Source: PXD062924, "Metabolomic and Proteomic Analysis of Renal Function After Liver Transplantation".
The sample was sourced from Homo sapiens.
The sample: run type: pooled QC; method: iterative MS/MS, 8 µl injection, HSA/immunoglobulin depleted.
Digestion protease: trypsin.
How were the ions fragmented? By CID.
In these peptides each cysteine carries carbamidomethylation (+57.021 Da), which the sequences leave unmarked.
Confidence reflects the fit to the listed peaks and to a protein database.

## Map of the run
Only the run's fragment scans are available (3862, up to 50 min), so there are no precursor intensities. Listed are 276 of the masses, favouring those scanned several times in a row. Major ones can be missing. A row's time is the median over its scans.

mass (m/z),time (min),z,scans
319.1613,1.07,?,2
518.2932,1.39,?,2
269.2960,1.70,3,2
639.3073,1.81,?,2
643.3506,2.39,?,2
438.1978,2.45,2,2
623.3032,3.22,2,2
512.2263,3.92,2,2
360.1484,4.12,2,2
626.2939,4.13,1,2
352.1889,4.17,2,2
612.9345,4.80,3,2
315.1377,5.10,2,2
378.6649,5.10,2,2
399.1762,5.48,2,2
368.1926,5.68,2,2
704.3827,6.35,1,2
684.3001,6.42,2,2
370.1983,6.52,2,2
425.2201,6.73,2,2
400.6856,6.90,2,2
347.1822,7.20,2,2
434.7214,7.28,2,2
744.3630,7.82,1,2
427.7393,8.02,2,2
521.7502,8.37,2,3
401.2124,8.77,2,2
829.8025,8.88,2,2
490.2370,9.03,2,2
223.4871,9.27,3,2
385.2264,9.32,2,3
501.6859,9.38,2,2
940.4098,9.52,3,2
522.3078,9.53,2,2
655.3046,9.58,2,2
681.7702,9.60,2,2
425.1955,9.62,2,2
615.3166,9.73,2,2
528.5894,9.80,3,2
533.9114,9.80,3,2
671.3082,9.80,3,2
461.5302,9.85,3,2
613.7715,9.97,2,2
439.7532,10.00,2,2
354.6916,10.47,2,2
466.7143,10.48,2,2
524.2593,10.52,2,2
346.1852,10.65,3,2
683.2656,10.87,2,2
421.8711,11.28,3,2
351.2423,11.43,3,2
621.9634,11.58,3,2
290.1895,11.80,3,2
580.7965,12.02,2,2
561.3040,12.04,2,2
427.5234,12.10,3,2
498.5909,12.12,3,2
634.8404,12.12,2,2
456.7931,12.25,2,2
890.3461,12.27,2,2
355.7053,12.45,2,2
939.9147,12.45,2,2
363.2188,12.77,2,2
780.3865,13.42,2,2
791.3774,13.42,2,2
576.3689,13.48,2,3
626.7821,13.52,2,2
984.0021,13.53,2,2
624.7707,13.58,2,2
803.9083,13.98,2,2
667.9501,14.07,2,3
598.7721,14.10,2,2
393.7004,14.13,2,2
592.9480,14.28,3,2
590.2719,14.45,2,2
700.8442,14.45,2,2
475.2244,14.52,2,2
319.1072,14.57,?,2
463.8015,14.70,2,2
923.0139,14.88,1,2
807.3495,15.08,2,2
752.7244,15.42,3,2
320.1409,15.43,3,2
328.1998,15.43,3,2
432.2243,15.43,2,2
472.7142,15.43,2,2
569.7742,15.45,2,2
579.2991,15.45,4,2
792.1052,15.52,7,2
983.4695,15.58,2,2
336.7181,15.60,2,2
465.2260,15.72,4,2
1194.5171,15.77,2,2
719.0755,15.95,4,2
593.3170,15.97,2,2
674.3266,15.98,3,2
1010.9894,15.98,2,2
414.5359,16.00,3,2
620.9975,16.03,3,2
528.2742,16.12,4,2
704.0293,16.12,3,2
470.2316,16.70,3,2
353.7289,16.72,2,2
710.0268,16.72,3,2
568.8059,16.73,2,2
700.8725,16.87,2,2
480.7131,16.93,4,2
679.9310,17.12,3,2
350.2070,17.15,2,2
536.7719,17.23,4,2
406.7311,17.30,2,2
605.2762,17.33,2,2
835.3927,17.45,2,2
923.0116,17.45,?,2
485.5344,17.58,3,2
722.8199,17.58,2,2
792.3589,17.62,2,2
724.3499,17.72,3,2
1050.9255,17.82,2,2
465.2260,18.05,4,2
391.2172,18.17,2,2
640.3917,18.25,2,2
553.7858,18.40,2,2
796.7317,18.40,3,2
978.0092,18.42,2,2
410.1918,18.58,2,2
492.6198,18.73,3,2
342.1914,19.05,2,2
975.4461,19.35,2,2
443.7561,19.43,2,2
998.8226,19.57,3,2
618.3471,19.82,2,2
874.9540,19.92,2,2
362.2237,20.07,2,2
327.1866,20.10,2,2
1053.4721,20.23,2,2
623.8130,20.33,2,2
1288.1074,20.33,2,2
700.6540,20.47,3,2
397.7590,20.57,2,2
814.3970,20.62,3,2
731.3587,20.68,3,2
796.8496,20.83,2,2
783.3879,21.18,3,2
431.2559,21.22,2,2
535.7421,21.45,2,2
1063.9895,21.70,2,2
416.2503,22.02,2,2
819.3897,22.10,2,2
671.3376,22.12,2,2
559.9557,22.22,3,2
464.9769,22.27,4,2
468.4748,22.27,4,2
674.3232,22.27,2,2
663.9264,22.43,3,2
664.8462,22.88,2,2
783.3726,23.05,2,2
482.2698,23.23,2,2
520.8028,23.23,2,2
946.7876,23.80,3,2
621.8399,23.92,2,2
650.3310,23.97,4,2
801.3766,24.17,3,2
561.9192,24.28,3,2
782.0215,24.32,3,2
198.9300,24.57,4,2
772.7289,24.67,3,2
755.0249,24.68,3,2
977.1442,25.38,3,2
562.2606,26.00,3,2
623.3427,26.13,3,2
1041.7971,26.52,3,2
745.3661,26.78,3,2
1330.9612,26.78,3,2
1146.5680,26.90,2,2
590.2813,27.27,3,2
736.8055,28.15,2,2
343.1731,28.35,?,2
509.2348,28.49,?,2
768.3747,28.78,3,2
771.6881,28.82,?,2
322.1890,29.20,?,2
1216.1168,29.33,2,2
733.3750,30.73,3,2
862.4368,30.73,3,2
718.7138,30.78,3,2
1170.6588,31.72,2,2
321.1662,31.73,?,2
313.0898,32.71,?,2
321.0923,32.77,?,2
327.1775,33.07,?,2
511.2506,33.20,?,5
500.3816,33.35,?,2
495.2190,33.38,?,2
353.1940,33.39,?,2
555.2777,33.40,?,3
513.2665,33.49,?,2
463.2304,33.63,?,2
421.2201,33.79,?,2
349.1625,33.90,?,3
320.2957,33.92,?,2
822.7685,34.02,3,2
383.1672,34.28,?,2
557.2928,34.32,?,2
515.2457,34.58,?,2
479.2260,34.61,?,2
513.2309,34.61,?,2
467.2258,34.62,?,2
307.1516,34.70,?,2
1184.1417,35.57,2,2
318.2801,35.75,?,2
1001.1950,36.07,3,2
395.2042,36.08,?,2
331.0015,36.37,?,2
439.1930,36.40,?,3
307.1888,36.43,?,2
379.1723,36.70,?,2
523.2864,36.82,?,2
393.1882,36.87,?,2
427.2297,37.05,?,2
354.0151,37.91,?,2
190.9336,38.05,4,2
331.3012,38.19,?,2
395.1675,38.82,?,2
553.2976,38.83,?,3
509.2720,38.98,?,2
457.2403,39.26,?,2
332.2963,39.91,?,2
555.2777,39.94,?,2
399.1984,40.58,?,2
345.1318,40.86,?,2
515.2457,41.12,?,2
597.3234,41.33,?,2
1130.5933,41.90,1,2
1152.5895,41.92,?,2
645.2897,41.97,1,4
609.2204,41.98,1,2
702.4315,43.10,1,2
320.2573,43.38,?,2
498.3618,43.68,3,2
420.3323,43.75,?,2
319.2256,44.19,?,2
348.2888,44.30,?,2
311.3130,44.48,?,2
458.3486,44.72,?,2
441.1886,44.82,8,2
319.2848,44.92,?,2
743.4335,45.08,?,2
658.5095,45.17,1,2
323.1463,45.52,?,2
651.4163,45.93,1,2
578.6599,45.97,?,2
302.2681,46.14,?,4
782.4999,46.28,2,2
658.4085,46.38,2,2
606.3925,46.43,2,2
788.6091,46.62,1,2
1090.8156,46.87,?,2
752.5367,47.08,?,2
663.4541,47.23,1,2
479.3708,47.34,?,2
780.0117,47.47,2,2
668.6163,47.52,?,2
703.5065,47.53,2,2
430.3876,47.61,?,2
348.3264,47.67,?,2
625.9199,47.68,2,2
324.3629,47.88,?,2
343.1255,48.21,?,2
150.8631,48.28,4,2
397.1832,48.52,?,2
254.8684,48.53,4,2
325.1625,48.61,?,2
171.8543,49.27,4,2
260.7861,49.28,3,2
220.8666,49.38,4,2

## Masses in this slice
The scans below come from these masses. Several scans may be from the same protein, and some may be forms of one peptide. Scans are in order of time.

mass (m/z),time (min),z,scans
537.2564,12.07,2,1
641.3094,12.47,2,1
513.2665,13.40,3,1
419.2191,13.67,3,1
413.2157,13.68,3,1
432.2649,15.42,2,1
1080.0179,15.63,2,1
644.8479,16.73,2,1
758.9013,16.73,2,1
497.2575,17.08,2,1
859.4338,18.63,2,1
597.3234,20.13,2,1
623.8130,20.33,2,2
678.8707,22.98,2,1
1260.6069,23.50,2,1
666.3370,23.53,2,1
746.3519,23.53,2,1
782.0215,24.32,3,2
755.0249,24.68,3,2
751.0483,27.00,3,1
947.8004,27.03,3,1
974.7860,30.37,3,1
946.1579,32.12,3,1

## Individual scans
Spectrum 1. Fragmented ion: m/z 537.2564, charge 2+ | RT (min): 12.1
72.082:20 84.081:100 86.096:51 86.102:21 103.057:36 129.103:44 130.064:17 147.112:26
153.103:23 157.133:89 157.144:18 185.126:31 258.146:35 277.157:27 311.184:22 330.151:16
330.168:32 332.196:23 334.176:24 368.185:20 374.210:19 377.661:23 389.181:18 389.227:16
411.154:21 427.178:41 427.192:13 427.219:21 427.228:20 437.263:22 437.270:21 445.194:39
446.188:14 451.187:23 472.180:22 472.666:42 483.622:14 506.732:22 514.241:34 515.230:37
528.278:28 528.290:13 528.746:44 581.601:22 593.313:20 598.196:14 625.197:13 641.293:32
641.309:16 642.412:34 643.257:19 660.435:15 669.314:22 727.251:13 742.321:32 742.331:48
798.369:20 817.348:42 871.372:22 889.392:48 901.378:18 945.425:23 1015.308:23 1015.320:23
Assignments: 72.082 is imm V; 84.081 is imm K-NH3; 86.096 is imm L/I; 129.103 is y1-H2O; 147.112 is y1; 157.133 is a2; 185.126 is b2; 258.146 is y2-H2O; 332.196 is b3; 334.176 is int. FVS; 427.178 is y3; 445.194 is y7(2+); 528.746 is p-NH3(2+); 643.257 is y5; 742.321 is y6; 798.369 is b7; 871.372 is y7-H2O; 889.392 is y7
Peptide call: ALFVSEEEK and a sodium ion in place of a proton (+21.982 Da), position not fixed by the fragments
ID confidence: highly likely
From: Complement factor B (CFB, P00751)

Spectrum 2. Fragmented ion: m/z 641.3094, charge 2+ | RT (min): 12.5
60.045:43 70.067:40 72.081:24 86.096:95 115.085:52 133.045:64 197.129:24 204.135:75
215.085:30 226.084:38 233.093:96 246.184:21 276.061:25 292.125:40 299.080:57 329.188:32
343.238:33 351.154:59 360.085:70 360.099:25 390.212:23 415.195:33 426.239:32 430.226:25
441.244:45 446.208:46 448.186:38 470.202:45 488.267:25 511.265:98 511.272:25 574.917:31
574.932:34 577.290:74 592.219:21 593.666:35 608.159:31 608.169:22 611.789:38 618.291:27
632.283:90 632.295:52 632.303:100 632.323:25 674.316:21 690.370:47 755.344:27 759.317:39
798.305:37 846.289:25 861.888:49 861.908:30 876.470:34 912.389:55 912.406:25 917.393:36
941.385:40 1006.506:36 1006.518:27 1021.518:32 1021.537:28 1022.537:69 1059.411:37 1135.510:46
Assignments: none made
Peptide call: no reliable match

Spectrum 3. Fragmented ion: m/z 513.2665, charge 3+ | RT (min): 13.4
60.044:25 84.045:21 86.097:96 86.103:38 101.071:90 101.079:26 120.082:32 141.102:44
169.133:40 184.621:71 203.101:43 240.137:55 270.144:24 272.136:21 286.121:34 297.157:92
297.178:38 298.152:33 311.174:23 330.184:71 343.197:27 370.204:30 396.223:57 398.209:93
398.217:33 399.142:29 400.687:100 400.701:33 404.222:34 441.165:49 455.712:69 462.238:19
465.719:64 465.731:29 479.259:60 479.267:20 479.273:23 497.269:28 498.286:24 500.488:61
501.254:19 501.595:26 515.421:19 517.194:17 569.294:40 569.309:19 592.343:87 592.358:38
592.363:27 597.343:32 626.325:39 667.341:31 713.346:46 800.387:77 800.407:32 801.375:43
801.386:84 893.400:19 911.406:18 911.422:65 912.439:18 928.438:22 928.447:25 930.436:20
Assignments: 60.044 is imm S; 84.045 is imm Q-NH3; 86.097 is imm L/I; 101.071 is imm Q; 120.082 is imm F; 141.102 is a2; 297.157 is b3; 343.197 is int. TIQ; 396.223 is b4; 400.687 is y8(2+); 455.712 is y9-H2O(2+); 479.259 is b5-H2O; 497.269 is b5; 569.294 is y5; 592.343 is b6-H2O; 626.325 is y6; 713.346 is y7; 800.387 is y8; 911.406 is y9-NH3; 928.438 is y9
Peptide call: (+26.02)-AAQVTIQSSGTFSSK
ID confidence: highly likely
From: Alpha-2-macroglobulin (A2M, P01023)

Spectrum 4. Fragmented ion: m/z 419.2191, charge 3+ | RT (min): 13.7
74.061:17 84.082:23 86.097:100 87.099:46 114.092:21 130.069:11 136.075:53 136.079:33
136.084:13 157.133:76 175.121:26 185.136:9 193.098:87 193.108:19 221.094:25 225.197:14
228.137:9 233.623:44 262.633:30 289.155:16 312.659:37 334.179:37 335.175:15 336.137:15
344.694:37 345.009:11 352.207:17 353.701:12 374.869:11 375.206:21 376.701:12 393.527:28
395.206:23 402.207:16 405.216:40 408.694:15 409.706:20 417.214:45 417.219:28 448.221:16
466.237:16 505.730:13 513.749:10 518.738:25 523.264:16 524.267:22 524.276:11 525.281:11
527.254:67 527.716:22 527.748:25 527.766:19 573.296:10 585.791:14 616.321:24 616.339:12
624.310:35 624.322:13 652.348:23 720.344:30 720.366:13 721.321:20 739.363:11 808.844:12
Assignments: 74.061 is imm T; 86.097 is imm L/I; 136.075 is imm Y; 157.133 is a2; 175.121 is y1; 233.623 is y3(2+); 312.659 is y5(2+); 405.216 is b4; 417.214 is y7-H2O(2+); 448.221 is int. GYLN; 466.237 is y3; 523.264 is y4; 527.254 is y9-H2O(2+); 527.748 is y9-NH3(2+); 624.310 is y5; 720.344 is y6-H2O; 721.321 is y6-NH3
Peptide call: AIGYLNTGYQR
ID confidence: highly likely
From: Alpha-2-macroglobulin (A2M, P01023)

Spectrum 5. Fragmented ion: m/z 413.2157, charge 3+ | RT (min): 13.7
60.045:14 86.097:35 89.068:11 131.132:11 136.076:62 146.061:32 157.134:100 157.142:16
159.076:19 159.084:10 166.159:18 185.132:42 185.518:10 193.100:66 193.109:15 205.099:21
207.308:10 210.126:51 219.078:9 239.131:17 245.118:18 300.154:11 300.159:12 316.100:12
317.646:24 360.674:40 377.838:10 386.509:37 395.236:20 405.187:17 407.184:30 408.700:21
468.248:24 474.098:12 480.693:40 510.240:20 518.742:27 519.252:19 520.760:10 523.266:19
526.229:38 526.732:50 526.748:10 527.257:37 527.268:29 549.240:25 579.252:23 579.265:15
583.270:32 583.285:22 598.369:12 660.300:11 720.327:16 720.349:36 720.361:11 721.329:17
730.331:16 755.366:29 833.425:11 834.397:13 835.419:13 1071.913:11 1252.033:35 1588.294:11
Assignments: none made
Peptide call: none found

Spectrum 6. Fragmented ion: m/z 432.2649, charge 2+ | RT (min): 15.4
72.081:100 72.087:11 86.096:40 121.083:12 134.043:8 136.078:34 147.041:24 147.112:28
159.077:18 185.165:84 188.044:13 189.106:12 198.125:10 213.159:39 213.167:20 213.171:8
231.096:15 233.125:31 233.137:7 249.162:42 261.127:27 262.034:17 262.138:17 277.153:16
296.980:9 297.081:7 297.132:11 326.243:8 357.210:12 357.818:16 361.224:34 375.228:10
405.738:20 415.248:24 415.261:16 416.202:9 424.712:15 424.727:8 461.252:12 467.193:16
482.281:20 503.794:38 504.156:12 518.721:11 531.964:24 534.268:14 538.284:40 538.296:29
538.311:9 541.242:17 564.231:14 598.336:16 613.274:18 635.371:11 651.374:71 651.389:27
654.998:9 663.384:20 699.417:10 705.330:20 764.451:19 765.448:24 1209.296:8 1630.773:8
Assignments: 72.081 is imm V; 86.096 is imm L/I; 136.078 is imm Y; 147.112 is y1; 185.165 is a2; 213.159 is b2; 262.138 is y2; 326.243 is b3; 357.210 is y3-H2O; 375.228 is y3; 538.284 is y4; 651.374 is y5; 699.417 is b6-H2O; 764.451 is y6
Peptide call: VLIYLDK
ID confidence: almost certain
From: Alpha-2-macroglobulin (A2M, P01023) (or a close relative)

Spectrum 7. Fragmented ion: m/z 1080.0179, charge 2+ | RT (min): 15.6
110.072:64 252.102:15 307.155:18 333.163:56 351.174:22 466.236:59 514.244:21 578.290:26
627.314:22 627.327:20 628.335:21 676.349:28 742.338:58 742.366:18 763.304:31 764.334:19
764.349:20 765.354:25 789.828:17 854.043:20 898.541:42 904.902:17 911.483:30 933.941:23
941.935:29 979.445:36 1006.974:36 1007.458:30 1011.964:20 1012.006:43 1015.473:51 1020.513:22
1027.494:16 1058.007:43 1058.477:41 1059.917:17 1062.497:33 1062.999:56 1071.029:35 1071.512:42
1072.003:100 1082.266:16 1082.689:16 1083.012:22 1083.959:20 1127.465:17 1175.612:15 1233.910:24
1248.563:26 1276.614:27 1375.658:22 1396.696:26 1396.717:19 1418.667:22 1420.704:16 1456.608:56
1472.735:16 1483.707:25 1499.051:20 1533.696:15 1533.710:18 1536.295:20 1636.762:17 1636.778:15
Assignments: 110.072 is imm H; 252.102 is b2; 333.163 is b3-H2O; 351.174 is b3; 514.244 is b4; 627.327 is b5; 911.483 is b8; 1006.974 is b18(2+); 1071.029 is p-H2O(2+); 1071.512 is p-NH3(2+); 1248.563 is y11; 1276.614 is b11; 1418.667 is y13; 1472.735 is b13
Peptide call: HNVYINGITYTPVSSTNEK + a sodium ion in place of a proton (+21.982 Da) (site open)
ID confidence: about even
From: Alpha-2-macroglobulin (A2M, P01023), if the peptide is right

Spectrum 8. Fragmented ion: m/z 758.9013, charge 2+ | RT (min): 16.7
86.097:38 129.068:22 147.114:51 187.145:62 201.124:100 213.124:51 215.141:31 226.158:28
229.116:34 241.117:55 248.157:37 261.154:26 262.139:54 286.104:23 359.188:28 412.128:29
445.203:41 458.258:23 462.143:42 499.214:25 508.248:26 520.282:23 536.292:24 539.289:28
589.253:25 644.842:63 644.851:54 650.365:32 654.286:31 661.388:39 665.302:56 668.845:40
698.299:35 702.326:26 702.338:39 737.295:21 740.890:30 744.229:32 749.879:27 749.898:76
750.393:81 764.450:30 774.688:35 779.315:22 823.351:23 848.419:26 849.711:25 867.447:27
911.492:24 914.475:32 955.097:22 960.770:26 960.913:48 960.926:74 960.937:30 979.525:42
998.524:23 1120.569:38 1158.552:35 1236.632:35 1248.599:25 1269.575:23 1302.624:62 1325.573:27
Relative to scan 6, the neutral mass is about 653.27 Da heavier. The peaks in common include scan 6's y1, y2 and y6. Shifted by that mass: that scan's b3 to 979.525 (b9 here).
Assignments: 86.097 is imm L/I; 147.114 is y1; 201.124 is a2; 229.116 is b2; 262.139 is y2; 499.214 is b5-H2O; 520.282 is y4-H2O; 644.851 is y11(2+); 654.286 is b6; 749.898 is p-H2O(2+); 750.393 is p-NH3(2+); 764.450 is y6; 848.419 is b8-H2O; 979.525 is b9
Peptide call: EVSSNHVLIYLDK
ID confidence: almost certain
From: Alpha-2-macroglobulin (A2M, P01023)

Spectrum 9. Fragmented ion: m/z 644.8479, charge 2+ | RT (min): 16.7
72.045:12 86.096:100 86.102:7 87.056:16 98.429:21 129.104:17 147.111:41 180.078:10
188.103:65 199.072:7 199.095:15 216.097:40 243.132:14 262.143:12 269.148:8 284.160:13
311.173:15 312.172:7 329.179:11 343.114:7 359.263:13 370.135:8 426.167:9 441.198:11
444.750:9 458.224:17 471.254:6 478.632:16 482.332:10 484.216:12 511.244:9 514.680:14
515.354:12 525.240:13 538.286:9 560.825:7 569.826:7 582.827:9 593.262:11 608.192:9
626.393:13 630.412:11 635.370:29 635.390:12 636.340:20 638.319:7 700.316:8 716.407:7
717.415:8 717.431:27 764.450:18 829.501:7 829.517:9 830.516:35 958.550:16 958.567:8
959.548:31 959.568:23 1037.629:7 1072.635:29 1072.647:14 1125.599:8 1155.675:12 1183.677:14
Compared with scan 8, the neutral mass is about 228.11 Da lighter. The peaks in common include scan 8's y1, y2 and y6.
Assignments: 86.096 is imm L/I; 87.056 is imm N; 147.111 is y1; 262.143 is y2; 426.167 is b4; 525.240 is b5; 538.286 is y4; 636.340 is p-NH3(2+); 638.319 is b6; 764.450 is y6
Peptide call: SSNHVLIYLDK
ID confidence: more likely than not
From: Alpha-2-macroglobulin (A2M, P01023), if the peptide is right

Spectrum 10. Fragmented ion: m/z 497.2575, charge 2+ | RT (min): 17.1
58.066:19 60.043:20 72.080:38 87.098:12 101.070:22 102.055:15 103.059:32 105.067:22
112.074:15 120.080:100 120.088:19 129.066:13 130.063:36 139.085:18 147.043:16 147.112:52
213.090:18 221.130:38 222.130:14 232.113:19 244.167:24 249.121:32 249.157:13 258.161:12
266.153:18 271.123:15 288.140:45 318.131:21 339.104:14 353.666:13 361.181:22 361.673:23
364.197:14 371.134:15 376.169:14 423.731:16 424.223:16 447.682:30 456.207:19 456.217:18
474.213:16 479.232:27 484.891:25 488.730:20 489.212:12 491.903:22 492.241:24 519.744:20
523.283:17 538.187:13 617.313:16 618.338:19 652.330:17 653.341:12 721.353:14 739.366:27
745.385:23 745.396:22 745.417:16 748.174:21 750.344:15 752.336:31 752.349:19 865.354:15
Assignments: none made
Peptide call: none found

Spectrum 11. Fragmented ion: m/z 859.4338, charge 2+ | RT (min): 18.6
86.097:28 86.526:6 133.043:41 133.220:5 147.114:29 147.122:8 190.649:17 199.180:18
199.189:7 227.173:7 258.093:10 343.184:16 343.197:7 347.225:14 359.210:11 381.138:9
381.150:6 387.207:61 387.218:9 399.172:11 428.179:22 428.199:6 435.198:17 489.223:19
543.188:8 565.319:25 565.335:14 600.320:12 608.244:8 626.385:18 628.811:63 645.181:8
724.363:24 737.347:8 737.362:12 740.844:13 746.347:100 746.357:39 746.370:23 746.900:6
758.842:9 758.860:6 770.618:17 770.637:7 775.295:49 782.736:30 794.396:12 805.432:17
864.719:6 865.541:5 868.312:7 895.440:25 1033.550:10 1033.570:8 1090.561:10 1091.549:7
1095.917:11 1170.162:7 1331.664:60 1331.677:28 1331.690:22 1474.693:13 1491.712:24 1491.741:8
Assignments: 86.097 is imm L/I; 133.043 is imm C(cam); 147.114 is y1; 199.180 is a2; 227.173 is b2; 347.225 is y3; 359.210 is a3; 387.207 is b3; 428.179 is int. PSGGE; 737.347 is y14-H2O(2+); 746.357 is y14(2+); 794.396 is y15-NH3(2+); 805.432 is y7; 895.440 is b9-H2O; 1033.550 is y9; 1090.561 is y10; 1331.664 is y13; 1474.693 is y14-NH3; 1491.712 is y14
Peptide call: LLCPSGGEVSEELSLK
ID confidence: more likely than not
From: Alpha-2-macroglobulin (A2M, P01023), if the peptide is right

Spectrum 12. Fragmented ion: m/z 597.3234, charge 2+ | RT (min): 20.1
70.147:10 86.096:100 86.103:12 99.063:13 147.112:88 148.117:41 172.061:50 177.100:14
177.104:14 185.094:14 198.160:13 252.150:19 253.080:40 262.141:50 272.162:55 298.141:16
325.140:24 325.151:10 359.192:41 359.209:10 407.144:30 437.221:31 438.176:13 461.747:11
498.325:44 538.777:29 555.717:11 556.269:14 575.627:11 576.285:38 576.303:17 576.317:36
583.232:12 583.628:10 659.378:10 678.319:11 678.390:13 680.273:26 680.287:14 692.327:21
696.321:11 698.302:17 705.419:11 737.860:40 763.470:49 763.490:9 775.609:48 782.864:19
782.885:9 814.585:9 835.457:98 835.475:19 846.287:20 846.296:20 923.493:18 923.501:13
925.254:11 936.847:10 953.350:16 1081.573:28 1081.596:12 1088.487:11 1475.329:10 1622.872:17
Assignments: 86.096 is imm L/I; 147.112 is y1; 262.141 is y2; 272.162 is b3; 359.192 is y3; 461.747 is y8(2+); 498.325 is b5; 583.232 is y5; 678.319 is y6-H2O; 696.321 is y6; 835.457 is b8
Peptide call: TGLLLLSDPDK + a sodium ion in place of a proton (+21.982 Da) (site open)
ID confidence: highly likely
From: Inter-alpha-trypsin inhibitor heavy chain H4 (ITIH4, Q14624)

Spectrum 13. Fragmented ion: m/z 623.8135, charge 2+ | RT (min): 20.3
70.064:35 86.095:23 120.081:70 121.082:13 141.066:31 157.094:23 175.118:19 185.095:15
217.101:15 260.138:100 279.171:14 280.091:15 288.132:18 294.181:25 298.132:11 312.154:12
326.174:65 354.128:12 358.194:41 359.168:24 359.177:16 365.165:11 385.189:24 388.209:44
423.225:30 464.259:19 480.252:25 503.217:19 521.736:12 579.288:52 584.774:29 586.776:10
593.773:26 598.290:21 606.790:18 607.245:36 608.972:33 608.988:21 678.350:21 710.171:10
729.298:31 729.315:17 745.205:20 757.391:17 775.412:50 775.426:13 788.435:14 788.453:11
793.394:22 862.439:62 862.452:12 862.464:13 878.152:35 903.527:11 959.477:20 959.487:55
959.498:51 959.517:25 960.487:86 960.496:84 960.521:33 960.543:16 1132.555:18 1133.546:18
Assignments: 70.064 is imm P; 120.081 is imm F; 141.066 is b1; 175.118 is y1; 260.138 is a2; 288.132 is b2; 312.154 is int. PVD; 385.189 is b3; 388.209 is y7(2+); 464.259 is y4; 480.252 is y9(2+); 579.288 is y5; 678.350 is y6; 757.391 is y7-H2O; 775.412 is y7; 862.439 is y8; 959.498 is y9
Peptide call: (+26.02)-NFPSPVDAAFR
ID confidence: highly likely
From: Hemopexin (HPX, P02790)

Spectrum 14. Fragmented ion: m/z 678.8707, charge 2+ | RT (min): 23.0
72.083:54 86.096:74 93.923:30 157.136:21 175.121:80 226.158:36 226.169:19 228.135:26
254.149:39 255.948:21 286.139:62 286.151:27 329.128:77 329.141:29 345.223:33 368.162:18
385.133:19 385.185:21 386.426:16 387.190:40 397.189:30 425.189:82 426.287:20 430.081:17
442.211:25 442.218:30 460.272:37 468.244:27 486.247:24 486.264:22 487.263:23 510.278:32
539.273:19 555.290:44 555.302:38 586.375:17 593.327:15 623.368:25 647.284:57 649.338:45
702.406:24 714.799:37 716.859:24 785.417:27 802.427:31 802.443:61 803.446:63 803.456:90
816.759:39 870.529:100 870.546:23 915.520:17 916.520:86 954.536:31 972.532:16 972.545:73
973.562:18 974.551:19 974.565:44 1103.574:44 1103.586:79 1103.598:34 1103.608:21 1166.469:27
Assignments: 86.096 is imm L/I; 175.121 is y1; 226.158 is a2; 254.149 is b2; 345.223 is y3; 368.162 is b3-NH3; 385.185 is b3; 425.189 is b4-NH3; 442.211 is b4; 555.302 is b5; 586.375 is y5; 785.417 is y7-NH3; 802.443 is y7; 803.446 is y7 13C; 915.520 is y8; 954.536 is y9-H2O; 972.545 is y9; 1103.586 is y10
Peptide call: (+26.02)-LNMGITDLQGLR
ID confidence: highly likely
From: Complement C4-B (C4B, P0C0L5) (or a close relative)

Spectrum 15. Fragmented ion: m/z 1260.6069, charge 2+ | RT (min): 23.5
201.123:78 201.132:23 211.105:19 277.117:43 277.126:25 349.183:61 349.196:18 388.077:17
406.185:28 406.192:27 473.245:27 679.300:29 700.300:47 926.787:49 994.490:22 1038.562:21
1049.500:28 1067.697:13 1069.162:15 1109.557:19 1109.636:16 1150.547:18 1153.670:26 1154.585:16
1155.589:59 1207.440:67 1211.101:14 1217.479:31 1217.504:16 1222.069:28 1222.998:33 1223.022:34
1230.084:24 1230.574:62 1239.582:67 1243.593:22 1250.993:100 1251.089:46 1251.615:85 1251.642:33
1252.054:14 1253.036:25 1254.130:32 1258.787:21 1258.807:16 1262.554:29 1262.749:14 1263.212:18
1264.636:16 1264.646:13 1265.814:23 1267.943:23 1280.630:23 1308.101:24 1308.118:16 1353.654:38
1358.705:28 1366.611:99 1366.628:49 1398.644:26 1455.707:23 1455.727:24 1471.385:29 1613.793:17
Assignments: none made
Peptide call: no reliable match

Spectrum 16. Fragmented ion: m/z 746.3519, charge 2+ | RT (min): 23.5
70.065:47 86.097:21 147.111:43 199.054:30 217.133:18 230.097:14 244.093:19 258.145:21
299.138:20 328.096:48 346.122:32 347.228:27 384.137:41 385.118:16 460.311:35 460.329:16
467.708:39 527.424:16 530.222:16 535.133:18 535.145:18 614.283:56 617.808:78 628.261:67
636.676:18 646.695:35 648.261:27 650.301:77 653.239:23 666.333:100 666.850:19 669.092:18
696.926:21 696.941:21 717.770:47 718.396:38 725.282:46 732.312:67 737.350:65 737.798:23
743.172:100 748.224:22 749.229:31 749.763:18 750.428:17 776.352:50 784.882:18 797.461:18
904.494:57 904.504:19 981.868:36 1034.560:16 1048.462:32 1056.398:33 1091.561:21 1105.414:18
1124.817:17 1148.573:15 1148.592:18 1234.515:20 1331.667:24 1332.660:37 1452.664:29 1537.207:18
Assignments: 70.065 is imm P; 86.097 is imm L/I; 147.111 is y1; 230.097 is a2; 244.093 is int. GGE; 346.122 is int. SEE; 347.228 is y3; 384.137 is b4-H2O; 460.311 is y4; 617.808 is y12(2+); 666.333 is y13(2+); 718.396 is y6; 737.350 is p-H2O(2+); 904.494 is y8; 1331.667 is y13; 1332.660 is y13 13C
Peptide call: CPSGGEVSEELSLK
ID confidence: almost certain
From: Alpha-2-macroglobulin (A2M, P01023)

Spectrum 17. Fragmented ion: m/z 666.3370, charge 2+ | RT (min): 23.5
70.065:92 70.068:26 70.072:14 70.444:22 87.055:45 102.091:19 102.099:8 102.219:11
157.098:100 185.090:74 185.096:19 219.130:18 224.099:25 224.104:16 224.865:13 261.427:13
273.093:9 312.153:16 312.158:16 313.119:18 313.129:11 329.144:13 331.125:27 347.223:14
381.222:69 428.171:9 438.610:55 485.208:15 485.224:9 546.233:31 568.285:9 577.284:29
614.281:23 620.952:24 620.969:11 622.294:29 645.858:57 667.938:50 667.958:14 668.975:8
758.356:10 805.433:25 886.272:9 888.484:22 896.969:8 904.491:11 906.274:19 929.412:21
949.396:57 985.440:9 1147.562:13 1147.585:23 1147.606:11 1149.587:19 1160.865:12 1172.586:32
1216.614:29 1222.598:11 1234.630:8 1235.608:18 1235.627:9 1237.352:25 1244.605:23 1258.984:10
Assignments: 70.065 is imm P; 157.098 is a2; 185.090 is b2; 224.104 is b3-H2O; 331.125 is int. SGGE; 347.223 is y3; 428.171 is b5; 614.281 is b7; 805.433 is y7; 904.491 is y8; 985.440 is b10; 1147.585 is y11; 1216.614 is y12-H2O; 1234.630 is y12; 1235.627 is y12 13C
Peptide call: PSGGEVSEELSLK
ID confidence: almost certain
From: Alpha-2-macroglobulin (A2M, P01023)

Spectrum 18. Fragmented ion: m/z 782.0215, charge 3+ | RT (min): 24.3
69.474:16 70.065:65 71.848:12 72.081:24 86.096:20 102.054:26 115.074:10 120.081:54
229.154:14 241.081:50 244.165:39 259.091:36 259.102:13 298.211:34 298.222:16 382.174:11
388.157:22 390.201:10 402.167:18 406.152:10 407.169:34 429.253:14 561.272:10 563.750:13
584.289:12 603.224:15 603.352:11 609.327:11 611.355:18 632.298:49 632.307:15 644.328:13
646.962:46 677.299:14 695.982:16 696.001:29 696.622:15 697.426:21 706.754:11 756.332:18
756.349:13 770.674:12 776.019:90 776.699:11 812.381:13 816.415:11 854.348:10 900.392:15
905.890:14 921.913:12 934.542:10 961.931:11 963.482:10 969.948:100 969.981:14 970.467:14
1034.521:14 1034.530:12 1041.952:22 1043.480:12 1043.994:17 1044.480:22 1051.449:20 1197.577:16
Assignments: none made
Peptide call: unidentified

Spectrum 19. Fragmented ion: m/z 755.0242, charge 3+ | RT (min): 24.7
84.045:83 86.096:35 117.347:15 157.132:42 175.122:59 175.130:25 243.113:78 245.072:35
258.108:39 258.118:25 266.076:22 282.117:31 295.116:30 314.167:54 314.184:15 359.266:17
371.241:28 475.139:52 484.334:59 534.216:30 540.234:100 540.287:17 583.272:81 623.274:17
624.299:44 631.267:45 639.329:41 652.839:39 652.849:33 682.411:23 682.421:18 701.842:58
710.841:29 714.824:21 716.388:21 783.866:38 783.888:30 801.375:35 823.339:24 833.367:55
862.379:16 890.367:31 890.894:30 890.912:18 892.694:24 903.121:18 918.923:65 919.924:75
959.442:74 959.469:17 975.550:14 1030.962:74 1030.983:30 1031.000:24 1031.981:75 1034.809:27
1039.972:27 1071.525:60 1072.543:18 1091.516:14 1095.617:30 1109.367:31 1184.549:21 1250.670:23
Assignments: 84.045 is imm E-H2O; 86.096 is imm L/I; 157.132 is a2; 175.122 is y1; 314.167 is b3; 371.241 is y3; 862.379 is y14(2+); 918.923 is y15(2+); 1030.962 is y17-H2O(2+); 1039.972 is y17(2+); 1071.525 is y9
Peptide call: ALEILQEEDLIDEDDIPVR and a calcium ion in place of two protons (+37.947 Da), position not fixed by the fragments
ID confidence: about even
From: Complement C4-B (C4B, P0C0L5) (or a close relative), if the peptide is right

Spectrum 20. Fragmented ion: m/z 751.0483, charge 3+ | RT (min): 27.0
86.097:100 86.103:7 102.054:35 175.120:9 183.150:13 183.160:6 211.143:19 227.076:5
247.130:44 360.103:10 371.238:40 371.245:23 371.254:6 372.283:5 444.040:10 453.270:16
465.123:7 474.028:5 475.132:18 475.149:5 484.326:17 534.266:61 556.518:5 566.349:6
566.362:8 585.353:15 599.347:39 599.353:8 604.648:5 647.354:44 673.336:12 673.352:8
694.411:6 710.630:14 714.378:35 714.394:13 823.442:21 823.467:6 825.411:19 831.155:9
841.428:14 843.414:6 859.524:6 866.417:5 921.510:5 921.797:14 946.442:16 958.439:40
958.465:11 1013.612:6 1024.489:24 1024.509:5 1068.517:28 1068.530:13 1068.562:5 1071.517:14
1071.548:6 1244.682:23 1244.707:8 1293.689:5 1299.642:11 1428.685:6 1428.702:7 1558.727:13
Assignments: 86.097 is imm L/I; 102.054 is imm E; 175.120 is y1; 183.150 is a2; 211.143 is b2; 360.103 is int. DED; 371.238 is y3; 453.270 is b4; 475.132 is int. DEDD; 484.326 is y4; 566.349 is b5; 599.353 is y5; 694.411 is b6; 714.378 is y6; 823.467 is b7; 825.411 is y7-H2O; 843.414 is y7; 958.439 is y8; 1068.530 is y18-H2O(2+); 1071.517 is y9; 1293.689 is b11; 1299.642 is y11; 1428.685 is y12
Peptide call: (+26.02)-ALEILQEEDLIDEDDIPVR
ID confidence: more likely than not
From: Complement C4-B (C4B, P0C0L5) (or a close relative), if the peptide is right

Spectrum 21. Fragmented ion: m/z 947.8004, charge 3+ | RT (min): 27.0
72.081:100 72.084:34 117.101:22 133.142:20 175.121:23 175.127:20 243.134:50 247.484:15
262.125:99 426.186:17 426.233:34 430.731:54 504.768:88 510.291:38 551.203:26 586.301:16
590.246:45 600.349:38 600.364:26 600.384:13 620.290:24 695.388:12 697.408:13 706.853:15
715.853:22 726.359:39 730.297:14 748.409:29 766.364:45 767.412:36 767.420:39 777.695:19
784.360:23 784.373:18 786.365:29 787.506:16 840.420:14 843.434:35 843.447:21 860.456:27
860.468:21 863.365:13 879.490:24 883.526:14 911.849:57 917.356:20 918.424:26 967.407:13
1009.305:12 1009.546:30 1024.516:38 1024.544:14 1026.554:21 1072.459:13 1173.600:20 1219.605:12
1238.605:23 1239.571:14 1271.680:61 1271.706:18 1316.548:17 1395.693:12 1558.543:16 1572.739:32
Assignments: 72.081 is imm V; 175.121 is y1; 426.233 is int. PVQT; 430.731 is y7(2+); 510.291 is b4; 600.349 is y5; 748.409 is b7-H2O; 786.365 is y13(2+); 843.434 is y7-NH3; 860.468 is y7; 879.490 is b8
Peptide call: (+26.02)-LLQEGQALEYVCPSGFYPYPVQTR
ID confidence: less likely
From: Complement factor B (CFB, P00751), if the peptide is right

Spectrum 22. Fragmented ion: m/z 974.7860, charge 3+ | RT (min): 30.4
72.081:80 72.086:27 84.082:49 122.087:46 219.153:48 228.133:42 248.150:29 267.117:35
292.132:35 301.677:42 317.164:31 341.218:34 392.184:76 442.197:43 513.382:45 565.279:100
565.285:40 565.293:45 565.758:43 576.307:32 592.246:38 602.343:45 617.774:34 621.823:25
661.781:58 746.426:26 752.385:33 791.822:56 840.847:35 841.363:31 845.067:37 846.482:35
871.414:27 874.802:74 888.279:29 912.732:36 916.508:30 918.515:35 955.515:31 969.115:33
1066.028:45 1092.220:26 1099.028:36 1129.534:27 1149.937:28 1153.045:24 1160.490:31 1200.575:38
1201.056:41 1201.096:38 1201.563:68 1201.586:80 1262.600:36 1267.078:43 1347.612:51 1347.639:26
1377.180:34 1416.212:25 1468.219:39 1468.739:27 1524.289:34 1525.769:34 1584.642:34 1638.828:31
Assignments: 72.081 is imm V; 84.082 is imm K-NH3; 392.184 is b3; 565.279 is y10(2+); 621.823 is y11(2+); 969.115 is p-NH3(3+); 1129.534 is y10; 1200.575 is y21(2+); 1347.612 is y23(2+)
Peptide call: EVYMPSSIFQDDFVIPDISEPGTWK + a sodium ion in place of a proton (+21.982 Da) (site open)
ID confidence: less likely
From: Complement C4-B (C4B, P0C0L5) (or a close relative), if the peptide is right

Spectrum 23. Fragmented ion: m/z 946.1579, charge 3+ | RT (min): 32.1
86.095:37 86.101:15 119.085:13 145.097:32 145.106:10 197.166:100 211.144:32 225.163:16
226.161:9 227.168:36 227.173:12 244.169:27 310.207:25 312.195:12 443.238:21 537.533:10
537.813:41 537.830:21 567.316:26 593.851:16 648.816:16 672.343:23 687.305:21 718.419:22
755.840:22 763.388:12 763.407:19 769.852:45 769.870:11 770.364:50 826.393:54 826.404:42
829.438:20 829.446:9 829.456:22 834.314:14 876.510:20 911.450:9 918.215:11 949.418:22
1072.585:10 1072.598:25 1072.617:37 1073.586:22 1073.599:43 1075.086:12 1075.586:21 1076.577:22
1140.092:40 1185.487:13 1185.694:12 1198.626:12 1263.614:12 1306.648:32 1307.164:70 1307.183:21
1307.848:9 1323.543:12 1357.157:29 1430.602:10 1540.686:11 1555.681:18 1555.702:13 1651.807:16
Assignments: 86.095 is imm L/I; 197.166 is a2; 225.163 is b2; 244.169 is y2; 312.195 is b3; 443.238 is b4; 567.316 is int. PLNEL; 687.305 is b6; 763.407 is y6; 769.852 is b13(2+); 826.393 is b14(2+); 876.510 is y15(2+); 1072.598 is y9; 1075.586 is y18(2+); 1140.092 is y19(2+); 1185.694 is y10; 1306.648 is y22(2+); 1651.807 is b14
Peptide call: (+26.02)-VVSMDENFHPLNELIPLVYIQDPK
ID confidence: about even
From: Alpha-2-macroglobulin (A2M, P01023), if the peptide is right

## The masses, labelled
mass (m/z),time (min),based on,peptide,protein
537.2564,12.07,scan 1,ALFVSEEEK + a sodium ion in place of a proton (+21.982 Da) (site open),CFB
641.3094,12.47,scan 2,no label,-
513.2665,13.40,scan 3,(+26.02)-AAQVTIQSSGTFSSK,A2M
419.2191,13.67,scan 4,AIGYLNTGYQR,A2M
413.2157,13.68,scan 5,no label,-
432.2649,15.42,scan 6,VLIYLDK,A2M (or a close relative)
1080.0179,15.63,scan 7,"HNVYINGITYTPVSSTNEK and a sodium ion in place of a proton (+21.982 Da), position not fixed by the fragments (only a guess)","A2M, if the peptide is right"
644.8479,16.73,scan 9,SSNHVLIYLDK (uncertain),"A2M, if the peptide is right"
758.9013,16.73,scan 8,EVSSNHVLIYLDK,A2M
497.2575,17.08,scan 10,no label,-
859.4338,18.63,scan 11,LLCPSGGEVSEELSLK (uncertain),"A2M, if the peptide is right"
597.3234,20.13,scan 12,TGLLLLSDPDK with a sodium ion in place of a proton (+21.982 Da) (unlocalised),ITIH4
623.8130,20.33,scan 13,(+26.02)-NFPSPVDAAFR,HPX
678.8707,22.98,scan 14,(+26.02)-LNMGITDLQGLR,C4B (or a close relative)
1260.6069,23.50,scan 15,no label,-
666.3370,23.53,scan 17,PSGGEVSEELSLK,A2M
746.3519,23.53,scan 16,CPSGGEVSEELSLK,A2M
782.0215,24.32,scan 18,no label,-
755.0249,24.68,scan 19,ALEILQEEDLIDEDDIPVR with a calcium ion in place of two protons (+37.947 Da); the site is not settled (only a guess),"C4B (or a close relative), if the peptide is right"
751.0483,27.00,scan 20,(+26.02)-ALEILQEEDLIDEDDIPVR (uncertain),"C4B (or a close relative), if the peptide is right"
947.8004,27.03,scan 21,(+26.02)-LLQEGQALEYVCPSGFYPYPVQTR (only a guess),"CFB, if the peptide is right"
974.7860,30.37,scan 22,EVYMPSSIFQDDFVIPDISEPGTWK + a sodium ion in place of a proton (+21.982 Da) (site open) (only a guess),"C4B (or a close relative), if the peptide is right"
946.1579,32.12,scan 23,(+26.02)-VVSMDENFHPLNELIPLVYIQDPK (only a guess),"A2M, if the peptide is right"

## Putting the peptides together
- Scans 3, 4, 6, 8, 16 and 17: 6 peptides of Alpha-2-macroglobulin (A2M, P01023). These scans cover residues 921-934, 1004-1014, 1275-1289 and 1409-1421 of its 1474 residues. 1 of the peptides could also come from a close relative. Scans 7, 9, 11 and 23 may belong here too.